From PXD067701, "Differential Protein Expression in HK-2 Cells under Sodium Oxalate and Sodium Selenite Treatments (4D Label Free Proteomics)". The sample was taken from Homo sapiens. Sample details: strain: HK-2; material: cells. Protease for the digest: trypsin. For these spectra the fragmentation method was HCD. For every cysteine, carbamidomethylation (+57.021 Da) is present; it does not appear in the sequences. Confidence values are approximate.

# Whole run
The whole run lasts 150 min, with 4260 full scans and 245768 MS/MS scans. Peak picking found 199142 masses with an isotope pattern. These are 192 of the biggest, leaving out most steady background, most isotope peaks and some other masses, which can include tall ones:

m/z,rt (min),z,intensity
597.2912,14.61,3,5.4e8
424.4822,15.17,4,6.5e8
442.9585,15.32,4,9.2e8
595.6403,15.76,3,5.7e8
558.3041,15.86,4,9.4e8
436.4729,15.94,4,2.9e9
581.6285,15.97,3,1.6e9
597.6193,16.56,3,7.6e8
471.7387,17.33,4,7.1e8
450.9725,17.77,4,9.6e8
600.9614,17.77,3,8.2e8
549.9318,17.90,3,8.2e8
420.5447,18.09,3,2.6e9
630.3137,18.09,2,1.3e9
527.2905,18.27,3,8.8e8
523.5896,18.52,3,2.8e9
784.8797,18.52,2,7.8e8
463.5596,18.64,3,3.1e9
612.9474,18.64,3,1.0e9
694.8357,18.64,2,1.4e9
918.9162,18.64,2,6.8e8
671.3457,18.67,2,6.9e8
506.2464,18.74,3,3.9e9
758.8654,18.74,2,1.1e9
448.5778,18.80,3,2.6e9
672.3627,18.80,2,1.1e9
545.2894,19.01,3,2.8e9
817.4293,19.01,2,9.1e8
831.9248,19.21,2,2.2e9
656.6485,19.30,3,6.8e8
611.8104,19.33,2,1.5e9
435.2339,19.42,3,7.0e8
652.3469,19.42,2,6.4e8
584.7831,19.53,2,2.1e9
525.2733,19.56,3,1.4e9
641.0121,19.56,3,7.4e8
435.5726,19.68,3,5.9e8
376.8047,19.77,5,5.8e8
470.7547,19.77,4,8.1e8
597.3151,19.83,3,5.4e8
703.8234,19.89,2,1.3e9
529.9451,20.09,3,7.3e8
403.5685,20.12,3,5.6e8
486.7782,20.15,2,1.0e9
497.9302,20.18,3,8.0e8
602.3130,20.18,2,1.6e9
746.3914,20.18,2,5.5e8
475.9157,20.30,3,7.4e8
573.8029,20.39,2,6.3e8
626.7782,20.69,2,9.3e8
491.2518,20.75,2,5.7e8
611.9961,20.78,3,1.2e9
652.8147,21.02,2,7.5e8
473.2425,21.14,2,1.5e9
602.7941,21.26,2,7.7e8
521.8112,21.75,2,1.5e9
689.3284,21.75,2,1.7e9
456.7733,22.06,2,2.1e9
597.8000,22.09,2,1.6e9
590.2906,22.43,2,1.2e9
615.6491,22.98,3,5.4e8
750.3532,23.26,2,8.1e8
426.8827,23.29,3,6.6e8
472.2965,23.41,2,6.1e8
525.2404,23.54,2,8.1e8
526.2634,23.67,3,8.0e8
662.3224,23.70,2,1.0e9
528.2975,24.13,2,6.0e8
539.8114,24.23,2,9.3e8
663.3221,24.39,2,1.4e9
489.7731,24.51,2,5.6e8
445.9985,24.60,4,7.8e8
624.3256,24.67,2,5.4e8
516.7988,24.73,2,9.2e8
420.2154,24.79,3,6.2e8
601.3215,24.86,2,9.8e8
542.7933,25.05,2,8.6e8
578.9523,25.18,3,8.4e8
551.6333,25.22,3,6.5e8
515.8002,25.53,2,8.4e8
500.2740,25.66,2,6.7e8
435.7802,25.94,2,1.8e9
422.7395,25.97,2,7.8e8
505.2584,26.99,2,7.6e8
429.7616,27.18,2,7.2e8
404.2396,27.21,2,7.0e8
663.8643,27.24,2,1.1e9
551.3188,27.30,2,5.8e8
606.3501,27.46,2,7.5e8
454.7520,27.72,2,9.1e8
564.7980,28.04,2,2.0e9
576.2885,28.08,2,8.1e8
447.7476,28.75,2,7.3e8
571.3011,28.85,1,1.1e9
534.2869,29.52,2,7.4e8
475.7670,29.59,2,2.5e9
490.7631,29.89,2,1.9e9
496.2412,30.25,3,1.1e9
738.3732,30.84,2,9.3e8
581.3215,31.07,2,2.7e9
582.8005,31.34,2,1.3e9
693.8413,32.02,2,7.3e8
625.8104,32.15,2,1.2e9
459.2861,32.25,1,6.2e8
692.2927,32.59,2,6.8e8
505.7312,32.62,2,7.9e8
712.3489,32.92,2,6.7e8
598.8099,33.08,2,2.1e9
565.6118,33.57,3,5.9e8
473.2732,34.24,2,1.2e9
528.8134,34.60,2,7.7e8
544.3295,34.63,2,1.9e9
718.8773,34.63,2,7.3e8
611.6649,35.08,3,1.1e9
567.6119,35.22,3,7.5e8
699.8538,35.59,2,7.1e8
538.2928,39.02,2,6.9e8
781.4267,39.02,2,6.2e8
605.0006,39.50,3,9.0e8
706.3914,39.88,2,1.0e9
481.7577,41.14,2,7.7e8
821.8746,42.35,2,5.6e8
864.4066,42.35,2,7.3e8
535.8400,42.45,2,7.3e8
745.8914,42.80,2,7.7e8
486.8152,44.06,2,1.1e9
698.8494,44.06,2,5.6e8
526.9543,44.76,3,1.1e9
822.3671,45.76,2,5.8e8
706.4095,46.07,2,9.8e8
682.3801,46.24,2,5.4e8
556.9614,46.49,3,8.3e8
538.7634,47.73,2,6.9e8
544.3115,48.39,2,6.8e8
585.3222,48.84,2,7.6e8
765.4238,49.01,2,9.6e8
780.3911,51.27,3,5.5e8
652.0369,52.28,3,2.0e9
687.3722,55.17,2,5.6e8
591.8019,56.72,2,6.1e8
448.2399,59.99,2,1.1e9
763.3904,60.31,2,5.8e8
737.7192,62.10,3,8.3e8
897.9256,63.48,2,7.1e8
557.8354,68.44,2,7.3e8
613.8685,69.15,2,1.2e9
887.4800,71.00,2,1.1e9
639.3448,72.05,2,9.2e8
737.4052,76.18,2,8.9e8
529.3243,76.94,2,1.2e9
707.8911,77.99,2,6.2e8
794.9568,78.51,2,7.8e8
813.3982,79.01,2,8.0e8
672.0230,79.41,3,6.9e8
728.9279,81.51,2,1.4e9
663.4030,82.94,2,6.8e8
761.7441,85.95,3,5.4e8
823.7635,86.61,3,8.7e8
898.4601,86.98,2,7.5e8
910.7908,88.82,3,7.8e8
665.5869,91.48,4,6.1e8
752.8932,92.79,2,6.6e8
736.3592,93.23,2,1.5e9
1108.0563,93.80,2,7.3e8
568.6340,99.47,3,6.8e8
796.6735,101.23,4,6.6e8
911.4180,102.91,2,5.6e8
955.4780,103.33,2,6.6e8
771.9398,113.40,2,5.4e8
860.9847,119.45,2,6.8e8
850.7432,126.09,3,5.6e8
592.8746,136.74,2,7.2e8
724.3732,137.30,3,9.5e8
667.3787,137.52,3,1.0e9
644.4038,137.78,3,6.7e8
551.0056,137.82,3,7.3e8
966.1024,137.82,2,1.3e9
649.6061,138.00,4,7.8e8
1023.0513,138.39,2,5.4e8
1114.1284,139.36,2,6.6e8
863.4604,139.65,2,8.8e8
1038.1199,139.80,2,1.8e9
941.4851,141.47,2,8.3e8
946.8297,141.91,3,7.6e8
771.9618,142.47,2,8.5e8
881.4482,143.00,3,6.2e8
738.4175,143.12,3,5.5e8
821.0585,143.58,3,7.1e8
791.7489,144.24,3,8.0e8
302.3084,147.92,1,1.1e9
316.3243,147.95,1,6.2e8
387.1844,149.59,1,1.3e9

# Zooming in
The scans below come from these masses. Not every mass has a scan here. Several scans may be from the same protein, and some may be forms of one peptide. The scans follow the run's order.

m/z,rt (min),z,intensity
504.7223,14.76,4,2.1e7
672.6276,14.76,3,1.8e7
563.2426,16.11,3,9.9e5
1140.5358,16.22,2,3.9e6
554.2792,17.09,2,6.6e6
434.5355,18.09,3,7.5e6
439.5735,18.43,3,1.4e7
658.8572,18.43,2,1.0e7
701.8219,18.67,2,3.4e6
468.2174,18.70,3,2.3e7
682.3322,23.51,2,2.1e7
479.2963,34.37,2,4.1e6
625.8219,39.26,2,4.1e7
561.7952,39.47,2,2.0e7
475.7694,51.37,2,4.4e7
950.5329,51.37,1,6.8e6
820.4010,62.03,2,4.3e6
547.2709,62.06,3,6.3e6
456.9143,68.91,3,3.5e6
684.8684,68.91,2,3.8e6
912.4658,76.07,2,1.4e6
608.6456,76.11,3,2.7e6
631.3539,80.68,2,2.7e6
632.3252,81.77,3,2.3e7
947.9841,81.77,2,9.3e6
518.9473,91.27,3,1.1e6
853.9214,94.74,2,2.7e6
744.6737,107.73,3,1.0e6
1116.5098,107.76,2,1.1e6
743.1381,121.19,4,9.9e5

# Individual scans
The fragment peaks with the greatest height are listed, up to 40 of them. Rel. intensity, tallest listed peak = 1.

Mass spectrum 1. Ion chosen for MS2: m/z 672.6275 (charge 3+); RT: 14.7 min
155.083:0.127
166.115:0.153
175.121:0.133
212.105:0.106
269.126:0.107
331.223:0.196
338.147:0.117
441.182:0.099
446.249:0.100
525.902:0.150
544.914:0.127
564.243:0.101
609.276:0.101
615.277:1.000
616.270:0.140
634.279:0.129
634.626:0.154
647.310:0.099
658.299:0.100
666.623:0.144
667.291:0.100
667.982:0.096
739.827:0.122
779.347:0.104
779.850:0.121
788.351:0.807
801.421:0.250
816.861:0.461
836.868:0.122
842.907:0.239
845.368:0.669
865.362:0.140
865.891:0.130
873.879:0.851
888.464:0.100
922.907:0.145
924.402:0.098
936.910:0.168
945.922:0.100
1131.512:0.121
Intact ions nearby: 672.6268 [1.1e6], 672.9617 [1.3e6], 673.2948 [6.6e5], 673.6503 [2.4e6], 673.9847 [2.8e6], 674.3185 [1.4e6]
Candidate sequences:
1) DGPGGGPGGSHMGGNYGDDRR, probability 90%
From: RNA-binding protein FUS (FUS, P35637)
Explained peaks:
y19+++ 615.277
y18++ 873.879
y15++ 788.351
y17++ 845.368
y16++ 816.861
y2 331.223
y2++ 166.115
precursor-H2O+++ 666.623
y18-NH3++ 865.362
y1 175.121
y20+++ 634.279
GP internal 155.083
y14++ 739.827
y17-NH3++ 836.868
y15-H2O++ isotope 779.850
GPGG internal 269.126
GPG internal 212.105
y15-H2O++ 779.347
y3 446.249
b6 441.182

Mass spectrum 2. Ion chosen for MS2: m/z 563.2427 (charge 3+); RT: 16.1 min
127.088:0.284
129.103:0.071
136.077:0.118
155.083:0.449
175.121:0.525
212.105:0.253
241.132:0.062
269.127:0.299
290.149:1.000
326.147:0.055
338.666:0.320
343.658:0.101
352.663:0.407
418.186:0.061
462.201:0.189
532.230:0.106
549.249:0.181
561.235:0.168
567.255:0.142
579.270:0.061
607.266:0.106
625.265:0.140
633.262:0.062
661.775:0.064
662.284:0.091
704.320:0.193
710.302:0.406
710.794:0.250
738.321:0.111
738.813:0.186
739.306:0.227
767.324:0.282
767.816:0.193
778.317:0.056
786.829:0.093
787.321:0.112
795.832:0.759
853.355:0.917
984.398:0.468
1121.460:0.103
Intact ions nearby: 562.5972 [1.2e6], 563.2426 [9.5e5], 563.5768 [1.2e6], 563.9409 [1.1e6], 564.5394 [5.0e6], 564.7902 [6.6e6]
Candidate sequences:
1) PGGGPGGSHMGGNYGDDR, probability 99%
From: RNA-binding protein FUS (FUS, P35637)
Explained peaks:
y2 290.149
y8 853.355
y17++ 795.832
y1 175.121
y9 984.398
b2 155.083
b9++ 352.663
y14++ 710.302
b4 269.127
a2 127.088
y16++ 767.324
b3 212.105
y6 739.306
b9 704.320
y4 462.201
y15++ 738.813
b8-H2O 549.249
y10++ 561.235
b8 567.255
y5 625.265
Y immonium 136.077
y17-NH3++ 787.321
b13++ 532.230
y10 1121.460
b9-H2O++ 343.658
y17-H2O++ 786.829
y13++ 661.775
y12++ 633.262
a4 241.132
b10++ 418.186
y7-H2O 778.317

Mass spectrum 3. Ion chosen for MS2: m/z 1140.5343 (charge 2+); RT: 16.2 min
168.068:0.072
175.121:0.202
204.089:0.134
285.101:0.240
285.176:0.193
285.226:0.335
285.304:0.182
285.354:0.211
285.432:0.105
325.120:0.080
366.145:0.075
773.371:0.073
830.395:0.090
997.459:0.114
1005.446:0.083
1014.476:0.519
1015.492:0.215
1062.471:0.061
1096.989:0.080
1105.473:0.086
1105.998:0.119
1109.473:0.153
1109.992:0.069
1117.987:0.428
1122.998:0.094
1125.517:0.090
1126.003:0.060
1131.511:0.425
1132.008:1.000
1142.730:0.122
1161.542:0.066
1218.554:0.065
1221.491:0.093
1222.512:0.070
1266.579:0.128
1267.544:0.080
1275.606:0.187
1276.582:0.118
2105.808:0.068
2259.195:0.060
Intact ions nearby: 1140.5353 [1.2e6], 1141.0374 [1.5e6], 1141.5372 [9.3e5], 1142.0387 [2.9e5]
Candidate sequences:
1) GGYGGGGSGGGGR[Dimethyl]GGFPSGGGGGGGQQR, probability 30%
2) none of these, probability 70%
From: RNA-binding protein FUS (FUS, P35637), if the peptide is right
Explained peaks:
precursor-NH3++ 1132.008
y12 1014.476
precursor-H2O++ 1131.511
y1 175.121
y15 1275.606
b16 1266.579
y12-NH3 997.459
y10 830.395
b13 1005.446
y9 773.371
y13 1161.542
y14 1218.554
b14 1062.471

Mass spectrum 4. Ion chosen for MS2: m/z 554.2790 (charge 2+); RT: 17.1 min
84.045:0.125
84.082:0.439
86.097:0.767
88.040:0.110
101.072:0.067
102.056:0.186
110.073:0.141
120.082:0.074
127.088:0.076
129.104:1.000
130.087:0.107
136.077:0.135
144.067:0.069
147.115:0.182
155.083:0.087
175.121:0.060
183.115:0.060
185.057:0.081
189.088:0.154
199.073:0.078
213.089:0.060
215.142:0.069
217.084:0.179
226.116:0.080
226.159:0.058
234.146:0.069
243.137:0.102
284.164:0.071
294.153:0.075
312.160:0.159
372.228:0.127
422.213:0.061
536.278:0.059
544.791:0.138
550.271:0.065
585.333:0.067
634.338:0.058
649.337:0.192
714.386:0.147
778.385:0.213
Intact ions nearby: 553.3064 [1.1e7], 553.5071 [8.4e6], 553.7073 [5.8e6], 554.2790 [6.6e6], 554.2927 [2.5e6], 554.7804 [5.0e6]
Candidate sequences:
1) DTIEVQQM[Oxidation]K, probability 99%
From: Moesin (MSN, P26038) (or a close relative)
Explained peaks:
y1-H2O 129.104
L/I immonium 86.097
K-NH3 immonium 84.082
y6 778.385
y5 649.337
E immonium 102.056
y1 147.115
b2 217.084
b3-H2O 312.160
a2 189.088
y6-CH4SO 714.386
E-H2O immonium 84.045
a1 88.040
y1-NH3 130.087
b2-H2O 199.073
y2 294.153
Q immonium 101.072
y4 550.271
y3 422.213

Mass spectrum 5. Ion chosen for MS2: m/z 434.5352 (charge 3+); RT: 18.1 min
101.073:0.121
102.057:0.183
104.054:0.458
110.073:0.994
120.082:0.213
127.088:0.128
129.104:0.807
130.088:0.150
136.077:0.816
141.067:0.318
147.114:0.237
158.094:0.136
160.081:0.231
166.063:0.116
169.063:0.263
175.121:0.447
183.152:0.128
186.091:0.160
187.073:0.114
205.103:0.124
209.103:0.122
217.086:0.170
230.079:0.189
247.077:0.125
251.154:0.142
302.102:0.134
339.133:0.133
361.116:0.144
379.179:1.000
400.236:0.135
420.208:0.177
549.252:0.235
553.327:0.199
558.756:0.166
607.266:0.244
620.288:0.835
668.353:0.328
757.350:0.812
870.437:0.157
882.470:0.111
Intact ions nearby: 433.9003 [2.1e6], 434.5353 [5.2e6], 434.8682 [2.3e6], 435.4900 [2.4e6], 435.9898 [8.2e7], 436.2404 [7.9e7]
Candidate sequences:
1) ANDMIHAENMR, probability 99%
From: Moesin (MSN, P26038)
Explained peaks:
y6++ 379.179
H immonium 110.073
y5 620.288
y6 757.350
M immonium 104.054
y1 175.121
b2-NH3 169.063
y10-NH3++ 607.266
y4 549.252
ND internal 230.079
E immonium 102.057
y3 420.208
y9++ 558.756
b2 186.091
y7 870.437
IH internal 251.154
a2 158.094
DM internal 247.077

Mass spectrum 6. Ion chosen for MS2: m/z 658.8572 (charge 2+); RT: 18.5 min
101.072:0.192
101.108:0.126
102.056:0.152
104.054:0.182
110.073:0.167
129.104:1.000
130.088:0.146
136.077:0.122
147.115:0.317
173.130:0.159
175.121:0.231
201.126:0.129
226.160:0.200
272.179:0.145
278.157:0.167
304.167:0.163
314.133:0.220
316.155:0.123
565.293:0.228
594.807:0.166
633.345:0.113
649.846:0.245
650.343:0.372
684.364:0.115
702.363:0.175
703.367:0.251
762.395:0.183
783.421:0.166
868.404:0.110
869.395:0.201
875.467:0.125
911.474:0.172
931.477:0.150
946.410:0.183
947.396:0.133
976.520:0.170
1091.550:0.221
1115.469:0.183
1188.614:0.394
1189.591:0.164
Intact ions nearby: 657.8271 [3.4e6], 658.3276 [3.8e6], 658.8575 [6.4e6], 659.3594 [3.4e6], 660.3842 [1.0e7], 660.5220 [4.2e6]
Candidate sequences:
1) KPDTIEVQQMK, probability 99%
From: Moesin (MSN, P26038) (or a close relative)
Explained peaks:
y1-H2O 129.104
y10 1188.614
precursor-NH3++ 650.343
y1 147.115
precursor-H2O++ 649.846
y9 1091.550
b2 226.160
Q immonium 101.072
y6 762.395
M immonium 104.054
b8 911.474
y8 976.520
y2 278.157
b7 783.421
y10++ 594.807
E immonium 102.056
y1-NH3 130.088
a1 101.108
y7 875.467
b6 684.364
y5 633.345

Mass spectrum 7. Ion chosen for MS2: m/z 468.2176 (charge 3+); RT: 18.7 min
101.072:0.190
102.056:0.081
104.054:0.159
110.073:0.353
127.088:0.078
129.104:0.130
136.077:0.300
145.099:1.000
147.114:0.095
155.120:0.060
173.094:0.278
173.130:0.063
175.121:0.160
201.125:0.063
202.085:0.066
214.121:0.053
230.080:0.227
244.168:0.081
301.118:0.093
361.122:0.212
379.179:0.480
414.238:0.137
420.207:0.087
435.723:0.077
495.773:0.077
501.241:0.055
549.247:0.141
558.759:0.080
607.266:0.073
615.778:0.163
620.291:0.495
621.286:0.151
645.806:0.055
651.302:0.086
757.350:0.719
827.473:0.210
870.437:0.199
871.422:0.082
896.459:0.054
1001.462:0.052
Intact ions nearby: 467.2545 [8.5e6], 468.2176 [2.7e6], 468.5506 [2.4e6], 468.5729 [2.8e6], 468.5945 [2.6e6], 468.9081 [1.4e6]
Compared with scan 5, this peptide measures about 101.05 Da heavier. The peaks in common include that scan's y1, y3, y4, y5, y6, y6++, y7 and y9++.
Candidate sequences:
1) TANDMIHAENMR, probability 99%
From: Moesin (MSN, P26038)
Explained peaks:
a2 145.099
y6 757.350
y5 620.291
y6++ 379.179
H immonium 110.073
b2 173.094
ND internal 230.080
NDM internal 361.122
y7 870.437
y10++ 615.778
y1 175.121
M immonium 104.054
y4 549.247
AND internal 301.118
y3 420.207
y11++ 651.302
E immonium 102.056
y9++ 558.759
y7++ 435.723
y10-NH3++ 607.266
ND-CO internal 202.085
y8++ 501.241

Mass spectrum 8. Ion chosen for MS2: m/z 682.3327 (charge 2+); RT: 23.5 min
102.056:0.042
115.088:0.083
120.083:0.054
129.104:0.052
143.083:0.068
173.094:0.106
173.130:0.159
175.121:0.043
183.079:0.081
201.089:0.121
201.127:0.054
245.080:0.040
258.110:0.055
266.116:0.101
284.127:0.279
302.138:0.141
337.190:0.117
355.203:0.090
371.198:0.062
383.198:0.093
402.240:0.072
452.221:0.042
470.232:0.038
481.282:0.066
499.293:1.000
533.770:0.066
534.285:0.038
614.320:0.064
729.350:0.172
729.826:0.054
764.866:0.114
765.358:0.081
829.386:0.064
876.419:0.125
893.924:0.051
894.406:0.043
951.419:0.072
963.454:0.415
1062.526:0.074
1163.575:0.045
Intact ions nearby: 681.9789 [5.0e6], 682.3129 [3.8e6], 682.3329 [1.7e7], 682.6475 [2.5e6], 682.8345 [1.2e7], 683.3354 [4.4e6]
Candidate sequences:
1) EATVSFDDPPSAK, probability 99%
From: RNA-binding protein FUS (FUS, P35637) (or a close relative)
Explained peaks:
y5 499.293
y9 963.454
b3-H2O 284.127
y7 729.350
b3 302.138
y8 876.419
b2 201.089
a2 173.094
b4-H2O 383.198
b2-H2O 183.079
y10 1062.526
y4 402.240
y5-H2O 481.282
y6 614.320
y2-NH3 201.127
F immonium 120.083
y1-H2O 129.104
y11 1163.575
a1 102.056
b5-H2O 470.232

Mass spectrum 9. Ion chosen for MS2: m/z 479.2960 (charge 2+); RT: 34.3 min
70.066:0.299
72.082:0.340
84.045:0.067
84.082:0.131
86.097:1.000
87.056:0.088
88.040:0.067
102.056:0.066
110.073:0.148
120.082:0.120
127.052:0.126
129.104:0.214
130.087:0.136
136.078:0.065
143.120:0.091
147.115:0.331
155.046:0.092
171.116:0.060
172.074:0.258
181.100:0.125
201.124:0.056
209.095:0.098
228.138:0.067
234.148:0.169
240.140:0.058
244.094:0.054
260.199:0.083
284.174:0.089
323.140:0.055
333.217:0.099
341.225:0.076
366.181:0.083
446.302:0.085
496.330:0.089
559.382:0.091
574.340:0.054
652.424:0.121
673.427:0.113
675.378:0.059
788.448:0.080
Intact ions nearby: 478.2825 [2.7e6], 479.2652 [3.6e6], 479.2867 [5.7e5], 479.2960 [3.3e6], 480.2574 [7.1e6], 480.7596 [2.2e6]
Candidate sequences:
1) GNLNILVSK, probability 99%
From: Cysteine-rich motor neuron 1 protein (CRIM1, Q9NZV1)
Explained peaks:
L/I immonium 86.097
V immonium 72.082
y1 147.115
b2 172.074
y1-H2O 129.104
y2 234.148
y1-NH3 130.087
K-NH3 immonium 84.082
y6 673.427
y3 333.217
b2-NH3 155.046
y5 559.382
N immonium 87.056
y4 446.302
LNI internal 341.225
NL internal 228.138

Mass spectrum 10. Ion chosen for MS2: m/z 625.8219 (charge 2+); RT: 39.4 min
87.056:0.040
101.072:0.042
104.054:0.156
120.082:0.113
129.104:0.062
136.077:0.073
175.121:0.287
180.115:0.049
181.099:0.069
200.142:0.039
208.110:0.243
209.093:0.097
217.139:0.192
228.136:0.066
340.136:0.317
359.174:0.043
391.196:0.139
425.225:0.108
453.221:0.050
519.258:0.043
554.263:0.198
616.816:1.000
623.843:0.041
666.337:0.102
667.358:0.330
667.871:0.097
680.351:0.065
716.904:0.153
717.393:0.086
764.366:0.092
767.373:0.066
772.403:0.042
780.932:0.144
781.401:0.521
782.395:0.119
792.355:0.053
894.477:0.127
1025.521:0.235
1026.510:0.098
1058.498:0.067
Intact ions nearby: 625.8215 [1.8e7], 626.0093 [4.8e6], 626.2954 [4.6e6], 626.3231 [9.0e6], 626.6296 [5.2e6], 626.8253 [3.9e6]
Candidate sequences:
1) QPMINLYTDR, probability 99%
From: RNA-binding protein FUS (FUS, P35637)
Explained peaks:
precursor-H2O++ 616.816
b3-NH3 340.136
y1 175.121
b2-H2O 208.110
y8 1025.521
y4 554.263
M immonium 104.054
y3 391.196
y7 894.477
b2-NH3 209.093
y6-NH3 764.366
Y immonium 136.077
IN internal 228.136
b6-NH3 680.351
b4-NH3 453.221
a1 101.072
N immonium 87.056
IN-CO internal 200.142

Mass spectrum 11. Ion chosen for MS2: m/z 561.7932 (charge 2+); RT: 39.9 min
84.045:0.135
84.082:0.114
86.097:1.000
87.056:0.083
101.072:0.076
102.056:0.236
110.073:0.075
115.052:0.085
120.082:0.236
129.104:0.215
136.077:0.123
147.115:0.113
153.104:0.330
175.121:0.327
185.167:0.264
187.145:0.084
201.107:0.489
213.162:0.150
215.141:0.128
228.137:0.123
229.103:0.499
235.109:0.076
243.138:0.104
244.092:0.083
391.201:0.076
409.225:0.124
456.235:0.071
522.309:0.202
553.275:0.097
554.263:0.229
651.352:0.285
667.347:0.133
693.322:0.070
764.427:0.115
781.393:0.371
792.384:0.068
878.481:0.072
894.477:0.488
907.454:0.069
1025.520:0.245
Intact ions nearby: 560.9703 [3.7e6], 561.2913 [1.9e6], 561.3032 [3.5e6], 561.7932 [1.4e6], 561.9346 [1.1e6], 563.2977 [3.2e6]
Compared with scan 10, this peptide measures about 128.06 Da lighter. Shared peaks include that scan's y1, y3, y4, y7 and y8.
Candidate sequences:
1) PMINLYTDR, probability 99%
From: RNA-binding protein FUS (FUS, P35637)
Explained peaks:
L/I immonium 86.097
b2 229.103
a2 201.107
y7 894.477
y6 781.393
y1 175.121
y8 1025.520
y4 554.263
y5 667.347
Y immonium 136.077
IN internal 228.137
precursor-NH3++ 553.275
N immonium 87.056
y3 391.201
b4 456.235

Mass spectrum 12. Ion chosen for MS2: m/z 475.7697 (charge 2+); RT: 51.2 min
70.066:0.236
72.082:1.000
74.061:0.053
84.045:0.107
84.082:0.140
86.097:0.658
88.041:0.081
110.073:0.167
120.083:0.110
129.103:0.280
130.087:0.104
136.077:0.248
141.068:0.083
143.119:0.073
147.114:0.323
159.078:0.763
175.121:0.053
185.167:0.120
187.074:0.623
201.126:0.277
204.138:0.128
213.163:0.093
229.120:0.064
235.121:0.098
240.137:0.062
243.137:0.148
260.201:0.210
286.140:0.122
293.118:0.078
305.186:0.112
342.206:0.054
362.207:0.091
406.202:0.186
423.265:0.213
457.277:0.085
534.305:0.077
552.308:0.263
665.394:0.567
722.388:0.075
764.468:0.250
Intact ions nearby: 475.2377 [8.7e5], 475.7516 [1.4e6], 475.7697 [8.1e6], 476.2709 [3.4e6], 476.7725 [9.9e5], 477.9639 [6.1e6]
Candidate sequences:
1) DAVLEYLK, probability 99%
From: Moesin (MSN, P26038)
Explained peaks:
V immonium 72.082
a2 159.078
L/I immonium 86.097
b2 187.074
y5 665.394
y1 147.114
y1-H2O 129.103
y4 552.308
y6 764.468
Y immonium 136.077
y3 423.265
y2 260.201
LEY internal 406.202
LE internal 243.137
K-NH3 immonium 84.082
b3 286.140
VL-CO internal 185.167
E-H2O immonium 84.045
y1-NH3 130.087
VL internal 213.163
a1 88.041
EY internal 293.118
y4-H2O 534.305
VLE internal 342.206

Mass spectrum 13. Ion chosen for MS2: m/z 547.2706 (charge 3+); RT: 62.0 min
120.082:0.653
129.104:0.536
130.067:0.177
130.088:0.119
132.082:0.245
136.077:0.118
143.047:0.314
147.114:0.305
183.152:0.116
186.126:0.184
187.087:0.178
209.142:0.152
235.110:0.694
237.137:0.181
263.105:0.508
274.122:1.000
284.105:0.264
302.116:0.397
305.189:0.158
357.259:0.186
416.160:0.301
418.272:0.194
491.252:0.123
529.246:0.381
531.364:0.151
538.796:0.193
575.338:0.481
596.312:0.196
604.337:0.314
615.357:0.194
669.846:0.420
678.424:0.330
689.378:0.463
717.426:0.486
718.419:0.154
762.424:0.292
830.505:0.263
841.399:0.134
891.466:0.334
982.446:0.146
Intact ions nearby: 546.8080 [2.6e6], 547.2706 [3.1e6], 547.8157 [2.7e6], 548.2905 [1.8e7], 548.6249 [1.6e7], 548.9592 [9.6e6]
Candidate sequences:
1) DWFDGKEFSGNPIK, probability 99%
From: RNA-binding protein FUS (FUS, P35637)
Explained peaks:
a2 274.122
F immonium 120.082
y1-H2O 129.104
y12++ 669.846
b2 302.116
y8 891.466
y1 147.114
y7 762.424
b2-H2O 284.105
y11++ 596.312
y6 615.357
y10++ 538.796
y1-NH3 130.088

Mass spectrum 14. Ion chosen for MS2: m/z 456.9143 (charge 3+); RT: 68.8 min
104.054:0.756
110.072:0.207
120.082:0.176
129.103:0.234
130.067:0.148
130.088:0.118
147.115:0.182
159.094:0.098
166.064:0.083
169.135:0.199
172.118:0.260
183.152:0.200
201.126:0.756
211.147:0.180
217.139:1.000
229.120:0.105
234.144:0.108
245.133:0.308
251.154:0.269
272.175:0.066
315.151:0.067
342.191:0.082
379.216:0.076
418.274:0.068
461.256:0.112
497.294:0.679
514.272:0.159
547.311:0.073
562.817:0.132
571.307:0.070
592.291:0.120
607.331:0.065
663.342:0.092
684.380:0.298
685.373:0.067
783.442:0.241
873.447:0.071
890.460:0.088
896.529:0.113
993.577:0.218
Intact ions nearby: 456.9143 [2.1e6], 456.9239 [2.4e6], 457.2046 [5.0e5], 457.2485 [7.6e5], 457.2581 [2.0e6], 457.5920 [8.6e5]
Candidate sequences:
1) DILHQVAMWQK, probability 95%
From: Large ribosomal subunit protein uL4m (MRPL4, Q9BYD3)
Explained peaks:
M immonium 104.054
a2 201.126
y1-H2O 129.103
H immonium 110.072
y1 147.115
y8++ 514.272
y4 592.291
y1-NH3 130.088
y3 461.256
b2 229.120
W immonium 159.094
y5 663.342
y7 890.460
y7-NH3 873.447
b5 607.331

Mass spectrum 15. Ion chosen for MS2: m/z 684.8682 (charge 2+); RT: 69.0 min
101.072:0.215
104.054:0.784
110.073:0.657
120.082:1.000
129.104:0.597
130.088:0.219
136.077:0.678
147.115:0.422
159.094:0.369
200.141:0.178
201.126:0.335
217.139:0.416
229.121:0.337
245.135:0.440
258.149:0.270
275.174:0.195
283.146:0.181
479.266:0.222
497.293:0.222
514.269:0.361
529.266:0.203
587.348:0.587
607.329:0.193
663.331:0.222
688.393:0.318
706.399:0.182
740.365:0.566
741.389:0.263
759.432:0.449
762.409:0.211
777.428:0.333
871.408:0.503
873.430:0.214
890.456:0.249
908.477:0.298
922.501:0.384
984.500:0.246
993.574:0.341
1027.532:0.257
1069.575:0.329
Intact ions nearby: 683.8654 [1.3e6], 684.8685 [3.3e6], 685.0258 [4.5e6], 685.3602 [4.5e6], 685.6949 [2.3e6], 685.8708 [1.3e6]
Same neutral mass as scan 14, in a different charge state and at about the same time. The peaks in common include that scan's b2, b5, y1, y5, y7 and y8++.
Candidate sequences:
1) DILHQVAMWQK, probability 99%
From: Large ribosomal subunit protein uL4m (MRPL4, Q9BYD3)
Explained peaks:
M immonium 104.054
H immonium 110.073
y1-H2O 129.104
b7-H2O 759.432
y1 147.115
W immonium 159.094
y8++ 514.269
b2 229.121
a2 201.126
b7 777.428
b6-H2O 688.393
b8 908.477
y2-NH3 258.149
y8 1027.532
y7 890.456
y5 663.331
b4 479.266
y1-NH3 130.088
Q immonium 101.072
y7-NH3 873.430
y6 762.409
y2 275.174
b5 607.329
b6 706.399

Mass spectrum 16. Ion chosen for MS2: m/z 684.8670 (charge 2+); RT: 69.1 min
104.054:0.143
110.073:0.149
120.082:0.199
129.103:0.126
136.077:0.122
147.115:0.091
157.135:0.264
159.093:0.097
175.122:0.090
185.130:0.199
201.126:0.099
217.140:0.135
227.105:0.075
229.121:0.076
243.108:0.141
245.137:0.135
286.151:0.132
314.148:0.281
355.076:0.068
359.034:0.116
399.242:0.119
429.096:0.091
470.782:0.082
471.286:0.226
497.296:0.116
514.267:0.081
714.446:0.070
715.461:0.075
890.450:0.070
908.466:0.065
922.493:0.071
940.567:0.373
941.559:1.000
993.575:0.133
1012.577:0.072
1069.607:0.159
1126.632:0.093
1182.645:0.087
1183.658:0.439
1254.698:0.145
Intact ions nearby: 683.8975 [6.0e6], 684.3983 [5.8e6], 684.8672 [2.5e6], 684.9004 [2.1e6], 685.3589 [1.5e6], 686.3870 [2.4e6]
Same neutral mass as scan 14, at another charge and at about the same time. Recurring here: scan 14's b2, y1 and y8++.
Candidate sequences:
1) DILHQVAMWQK, probability 85%
2) none of these, probability 15%
From: Large ribosomal subunit protein uL4m (MRPL4, Q9BYD3)
Explained peaks:
H immonium 110.073
M immonium 104.054
y1-H2O 129.103
a2 201.126
W immonium 159.093
y1 147.115
y8++ 514.267
b2 229.121

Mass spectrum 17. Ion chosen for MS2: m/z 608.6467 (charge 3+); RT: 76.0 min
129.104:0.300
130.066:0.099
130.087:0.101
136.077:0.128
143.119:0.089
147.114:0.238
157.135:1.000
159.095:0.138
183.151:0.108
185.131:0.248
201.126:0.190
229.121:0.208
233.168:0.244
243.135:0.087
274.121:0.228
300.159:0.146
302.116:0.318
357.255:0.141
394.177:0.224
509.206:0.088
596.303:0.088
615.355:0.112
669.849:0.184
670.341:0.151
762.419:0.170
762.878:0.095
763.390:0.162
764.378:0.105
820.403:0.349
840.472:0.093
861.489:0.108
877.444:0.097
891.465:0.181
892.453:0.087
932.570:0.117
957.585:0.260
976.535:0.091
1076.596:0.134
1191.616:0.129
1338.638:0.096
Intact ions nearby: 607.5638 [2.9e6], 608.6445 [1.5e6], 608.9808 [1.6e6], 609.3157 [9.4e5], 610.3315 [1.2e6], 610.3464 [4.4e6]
Against scan 13, the neutral mass is about 184.13 Da heavier. Recurring here: scan 13's y1, y6, y7, y8, y11++ and y12++.
Candidate sequences:
1) AIDWFDGKEFSGNPIK, probability 99%
From: RNA-binding protein FUS (FUS, P35637)
Explained peaks:
a2 157.135
y14++ 820.403
DW internal 302.116
y1-H2O 129.104
b2 185.131
y1 147.114
DW-CO internal 274.121
ID internal 229.121
ID-CO internal 201.126
y12++ 669.849
y8 891.465
y7 762.419
b3 300.159
y3 357.255
W immonium 159.095
y10 1076.596
y11 1191.616
y6 615.355
y1-NH3 130.087
y13++ 762.878
y11++ 596.303

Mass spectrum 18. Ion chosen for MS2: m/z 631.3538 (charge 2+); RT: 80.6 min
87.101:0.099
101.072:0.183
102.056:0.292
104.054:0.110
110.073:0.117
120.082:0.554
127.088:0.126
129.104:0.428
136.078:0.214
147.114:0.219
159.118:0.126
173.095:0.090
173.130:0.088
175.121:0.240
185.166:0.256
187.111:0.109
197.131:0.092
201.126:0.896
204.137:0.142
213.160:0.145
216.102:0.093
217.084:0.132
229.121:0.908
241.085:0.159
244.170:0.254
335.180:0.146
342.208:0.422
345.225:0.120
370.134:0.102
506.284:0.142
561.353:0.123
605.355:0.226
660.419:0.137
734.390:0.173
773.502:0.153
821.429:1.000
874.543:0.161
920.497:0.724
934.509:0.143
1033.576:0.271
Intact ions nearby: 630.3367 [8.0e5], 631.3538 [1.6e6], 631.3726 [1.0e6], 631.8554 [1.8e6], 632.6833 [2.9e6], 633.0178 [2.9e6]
Candidate sequences:
1) DIIVSEVSMIR, probability 99%
From: DNA-directed RNA polymerase II subunit RPB2 (POLR2B, P30876)
Explained peaks:
y7 821.429
b2 229.121
a2 201.126
y8 920.497
b3 342.208
E immonium 102.056
y9 1033.576
IV-CO internal 185.166
y1 175.121
y5 605.355
y6 734.390
IV internal 213.160
y4 506.284
SE internal 217.084
M immonium 104.054
VS internal 187.111

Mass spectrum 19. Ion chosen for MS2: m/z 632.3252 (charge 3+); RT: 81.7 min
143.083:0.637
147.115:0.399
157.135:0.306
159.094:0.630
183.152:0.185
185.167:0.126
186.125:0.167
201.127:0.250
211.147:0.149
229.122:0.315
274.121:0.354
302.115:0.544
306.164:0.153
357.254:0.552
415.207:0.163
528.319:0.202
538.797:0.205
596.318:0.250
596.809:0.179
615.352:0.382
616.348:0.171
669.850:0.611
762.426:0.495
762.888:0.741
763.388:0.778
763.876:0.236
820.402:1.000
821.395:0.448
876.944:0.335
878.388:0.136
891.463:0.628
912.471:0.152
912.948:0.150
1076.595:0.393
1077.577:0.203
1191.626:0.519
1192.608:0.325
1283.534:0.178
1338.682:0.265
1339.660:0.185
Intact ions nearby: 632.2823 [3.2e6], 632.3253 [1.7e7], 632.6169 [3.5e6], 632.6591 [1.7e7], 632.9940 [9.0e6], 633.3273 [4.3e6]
Relative to scan 17, this peptide measures about 71.04 Da heavier. Shared peaks include that scan's y6, y7, y8, y10, y11, y12++, y13++ and y14++.
Candidate sequences:
1) AAIDWFDGKEFSGNPIK, probability 99%
From: RNA-binding protein FUS (FUS, P35637)
Explained peaks:
y14++ 820.402
y13++ isotope 763.388
y13++ 762.888
b2 143.083
W immonium 159.094
y8 891.463
y12++ 669.850
y3 357.254
DW internal 302.115
y11 1191.626
y7 762.426
y1 147.115
y10 1076.595
y6 615.352
DW-CO internal 274.121
y15++ 876.944
ID internal 229.122
y12 1338.682
ID-CO internal 201.127
y10++ 538.797
y5 528.319
PI-CO internal 183.152
GK internal 186.125
y16++ 912.471
PI internal 211.147

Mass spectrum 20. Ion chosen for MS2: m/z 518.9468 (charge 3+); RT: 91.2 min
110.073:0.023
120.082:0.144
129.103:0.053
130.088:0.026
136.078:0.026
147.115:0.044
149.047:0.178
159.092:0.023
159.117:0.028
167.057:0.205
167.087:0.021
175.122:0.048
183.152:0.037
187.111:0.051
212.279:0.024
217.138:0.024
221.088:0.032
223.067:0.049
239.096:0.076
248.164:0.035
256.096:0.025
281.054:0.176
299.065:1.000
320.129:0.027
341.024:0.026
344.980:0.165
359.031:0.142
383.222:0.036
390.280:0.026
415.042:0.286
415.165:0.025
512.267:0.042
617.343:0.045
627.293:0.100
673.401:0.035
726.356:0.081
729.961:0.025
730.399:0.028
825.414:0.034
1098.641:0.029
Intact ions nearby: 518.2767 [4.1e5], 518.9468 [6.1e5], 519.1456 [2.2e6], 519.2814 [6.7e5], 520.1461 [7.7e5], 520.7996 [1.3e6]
Candidate sequences:
1) FPWSVLVVDEAHR, probability 85%
2) none of these, probability 15%
From: Chromodomain-helicase-DNA-binding protein 1-like (CHD1L, Q86WJ1)
Explained peaks:
F immonium 120.082
y5 627.293
y6 726.356
y1 175.122
y4 512.267
y3 383.222
y7 825.414
b6 730.399
a2 217.138
H immonium 110.073
W immonium 159.092

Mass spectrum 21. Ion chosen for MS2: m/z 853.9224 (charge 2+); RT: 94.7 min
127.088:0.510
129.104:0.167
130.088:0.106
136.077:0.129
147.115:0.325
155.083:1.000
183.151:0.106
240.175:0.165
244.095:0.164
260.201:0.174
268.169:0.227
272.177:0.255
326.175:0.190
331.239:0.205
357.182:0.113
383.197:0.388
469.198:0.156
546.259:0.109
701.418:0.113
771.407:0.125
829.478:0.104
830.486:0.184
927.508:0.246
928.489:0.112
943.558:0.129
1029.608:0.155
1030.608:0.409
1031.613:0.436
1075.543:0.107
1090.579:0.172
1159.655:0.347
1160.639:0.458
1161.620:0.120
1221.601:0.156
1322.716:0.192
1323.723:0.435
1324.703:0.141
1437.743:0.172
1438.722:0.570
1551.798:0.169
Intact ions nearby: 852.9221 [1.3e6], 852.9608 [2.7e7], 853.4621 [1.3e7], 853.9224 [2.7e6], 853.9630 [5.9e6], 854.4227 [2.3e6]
Candidate sequences:
1) QDLEMYGVNYFSIK, probability 99%
From: Moesin (MSN, P26038)
Explained peaks:
y1 147.115
y8 927.508
y2 260.201
y9 1090.579
y1-H2O 129.104
b2 244.095
y10 1221.601
b4-NH3 469.198
Y immonium 136.077
y6 771.407
b3 357.182
y1-NH3 130.088

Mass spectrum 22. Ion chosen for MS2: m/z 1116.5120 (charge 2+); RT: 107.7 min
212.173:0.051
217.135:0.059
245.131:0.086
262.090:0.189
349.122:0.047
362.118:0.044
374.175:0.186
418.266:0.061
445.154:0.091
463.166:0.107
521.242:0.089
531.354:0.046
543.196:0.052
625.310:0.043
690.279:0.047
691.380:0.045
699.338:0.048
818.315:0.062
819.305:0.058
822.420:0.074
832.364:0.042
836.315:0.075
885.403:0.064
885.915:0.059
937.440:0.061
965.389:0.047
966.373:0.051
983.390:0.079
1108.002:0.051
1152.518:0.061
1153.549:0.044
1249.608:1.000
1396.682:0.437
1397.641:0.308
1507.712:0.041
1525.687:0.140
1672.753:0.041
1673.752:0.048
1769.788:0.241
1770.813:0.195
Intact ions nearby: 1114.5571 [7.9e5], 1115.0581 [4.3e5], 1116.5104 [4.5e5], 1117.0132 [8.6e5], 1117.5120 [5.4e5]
Candidate sequences:
1) TCSNPFEFPSQDMCLSALK, probability 99%
From: Cysteine-rich motor neuron 1 protein (CRIM1, Q9NZV1)
Explained peaks:
y11 1249.608
y12 1396.682
b2 262.090
y13 1525.687
b4 463.166
b4-H2O 445.154
PFEF internal 521.242
b8 983.390
b7 836.315
y7 822.420
y15++ 885.403
b7-H2O 818.315
y8 937.440
y10 1152.518
y4 418.266
b7-NH3 819.305
b5-NH3 543.196
b8-NH3 966.373
y14 isotope 1673.752
b8-H2O 965.389
b3 349.122
y5 531.354
y6 691.380
y11++ 625.310
y13-H2O 1507.712
y14 1672.753

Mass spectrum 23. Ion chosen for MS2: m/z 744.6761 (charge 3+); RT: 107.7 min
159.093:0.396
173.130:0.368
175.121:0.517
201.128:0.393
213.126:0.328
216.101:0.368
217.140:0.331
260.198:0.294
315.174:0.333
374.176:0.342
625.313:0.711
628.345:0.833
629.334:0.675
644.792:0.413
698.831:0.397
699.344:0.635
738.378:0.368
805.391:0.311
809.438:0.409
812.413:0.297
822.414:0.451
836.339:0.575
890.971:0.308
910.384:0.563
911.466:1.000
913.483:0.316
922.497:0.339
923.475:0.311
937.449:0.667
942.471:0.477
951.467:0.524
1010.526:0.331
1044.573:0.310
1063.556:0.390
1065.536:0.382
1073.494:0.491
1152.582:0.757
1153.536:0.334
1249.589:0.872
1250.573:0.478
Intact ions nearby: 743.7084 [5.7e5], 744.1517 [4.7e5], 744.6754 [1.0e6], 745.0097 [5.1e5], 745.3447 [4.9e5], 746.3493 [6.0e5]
The same neutral mass as scan 22, in a different charge state and at about the same time. Recurring here: that scan's y7, y8 and y11.
Candidate sequences:
1) TCSNPFEFPSQDMCLSALK, probability 90%
From: Cysteine-rich motor neuron 1 protein (CRIM1, Q9NZV1)
Explained peaks:
y11 1249.589
y8 937.449
b7 836.339
y7 822.414
y12++ 698.831
y7-NH3 805.391
y2 260.198

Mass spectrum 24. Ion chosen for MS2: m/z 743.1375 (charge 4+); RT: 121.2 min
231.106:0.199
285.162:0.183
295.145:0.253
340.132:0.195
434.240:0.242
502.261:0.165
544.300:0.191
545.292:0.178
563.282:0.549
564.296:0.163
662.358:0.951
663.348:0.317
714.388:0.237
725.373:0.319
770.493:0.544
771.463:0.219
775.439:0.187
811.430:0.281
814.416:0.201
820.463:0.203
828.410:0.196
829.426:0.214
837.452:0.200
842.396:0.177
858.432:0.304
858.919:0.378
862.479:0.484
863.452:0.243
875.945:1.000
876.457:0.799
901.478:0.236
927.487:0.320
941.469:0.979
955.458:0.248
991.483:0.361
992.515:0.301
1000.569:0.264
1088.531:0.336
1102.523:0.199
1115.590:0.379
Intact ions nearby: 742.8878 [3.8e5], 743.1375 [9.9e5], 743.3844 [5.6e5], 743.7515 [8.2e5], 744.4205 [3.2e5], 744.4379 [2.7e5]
Candidate sequences:
1) RWGDSVLLVDLTHEEMPQSIVEATSR selected as M+1, probability 90%
From: Large ribosomal subunit protein uL4m (MRPL4, Q9BYD3)
Explained peaks:
b15++ 875.945
b16++ 941.469
y6 662.358
y5 563.282
y8 862.479
b19-H2O++ 1088.531
b8 927.487
b14++ 811.430
y4 434.240
b7 814.416
y10++ 544.300
y7 775.439

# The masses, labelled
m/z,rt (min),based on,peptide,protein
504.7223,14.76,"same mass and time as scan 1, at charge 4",DGPGGGPGGSHMGGNYGDDRR,FUS
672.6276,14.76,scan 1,DGPGGGPGGSHMGGNYGDDRR,FUS
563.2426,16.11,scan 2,PGGGPGGSHMGGNYGDDR,FUS
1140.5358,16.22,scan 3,GGYGGGGSGGGGR[Dimethyl]GGFPSGGGGGGGQQR (only a guess),"FUS, if the peptide is right"
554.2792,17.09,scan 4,DTIEVQQM[Oxidation]K,MSN (or a close relative)
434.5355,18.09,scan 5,ANDMIHAENMR,MSN
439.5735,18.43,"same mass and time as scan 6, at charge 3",KPDTIEVQQMK,MSN (or a close relative)
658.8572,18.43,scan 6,KPDTIEVQQMK,MSN (or a close relative)
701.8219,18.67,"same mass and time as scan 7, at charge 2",TANDMIHAENMR,MSN
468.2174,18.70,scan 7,TANDMIHAENMR,MSN
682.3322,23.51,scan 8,EATVSFDDPPSAK,FUS (or a close relative)
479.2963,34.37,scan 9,GNLNILVSK,CRIM1
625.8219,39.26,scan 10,QPMINLYTDR,FUS
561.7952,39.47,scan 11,PMINLYTDR,FUS
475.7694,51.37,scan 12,DAVLEYLK,MSN
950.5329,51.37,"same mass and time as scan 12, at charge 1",DAVLEYLK,MSN
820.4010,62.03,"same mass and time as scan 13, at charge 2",DWFDGKEFSGNPIK,FUS
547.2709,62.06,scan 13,DWFDGKEFSGNPIK,FUS
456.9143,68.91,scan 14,DILHQVAMWQK,MRPL4
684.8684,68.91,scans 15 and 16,DILHQVAMWQK,MRPL4
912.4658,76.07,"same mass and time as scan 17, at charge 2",AIDWFDGKEFSGNPIK,FUS
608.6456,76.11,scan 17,AIDWFDGKEFSGNPIK,FUS
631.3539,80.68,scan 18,DIIVSEVSMIR,POLR2B
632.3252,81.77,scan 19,AAIDWFDGKEFSGNPIK,FUS
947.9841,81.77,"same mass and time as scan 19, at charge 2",AAIDWFDGKEFSGNPIK,FUS
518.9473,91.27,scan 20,FPWSVLVVDEAHR,CHD1L
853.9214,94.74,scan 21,QDLEMYGVNYFSIK,MSN
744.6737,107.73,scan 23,TCSNPFEFPSQDMCLSALK,CRIM1
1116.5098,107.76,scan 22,TCSNPFEFPSQDMCLSALK,CRIM1
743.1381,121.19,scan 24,RWGDSVLLVDLTHEEMPQSIVEATSR selected as M+1,MRPL4

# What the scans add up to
- Scans 1, 2, 8, 10, 11, 13, 17 and 19: 8 peptides of RNA-binding protein FUS (FUS, P35637). These scans cover residues 319-328, 336-365 and 453-473 of its 526 residues. 1 of the peptides could also come from a close relative. Scan 3 may belong here too.
- Scans 4, 5, 6, 7, 12 and 21: 6 peptides of Moesin (MSN, P26038). These scans cover residues 186-193, 196-209, 296-306 and 539-550 of its 577 residues. 2 of the peptides could also come from a close relative.
- Scans 9, 22 and 23: 2 peptides of Cysteine-rich motor neuron 1 protein (CRIM1, Q9NZV1). These scans cover residues 147-165 and 225-233 of its 1036 residues.
- Scans 14, 15, 16 and 24: 2 peptides of Large ribosomal subunit protein uL4m (MRPL4, Q9BYD3). These scans cover residues 94-104 and 211-236 of its 311 residues.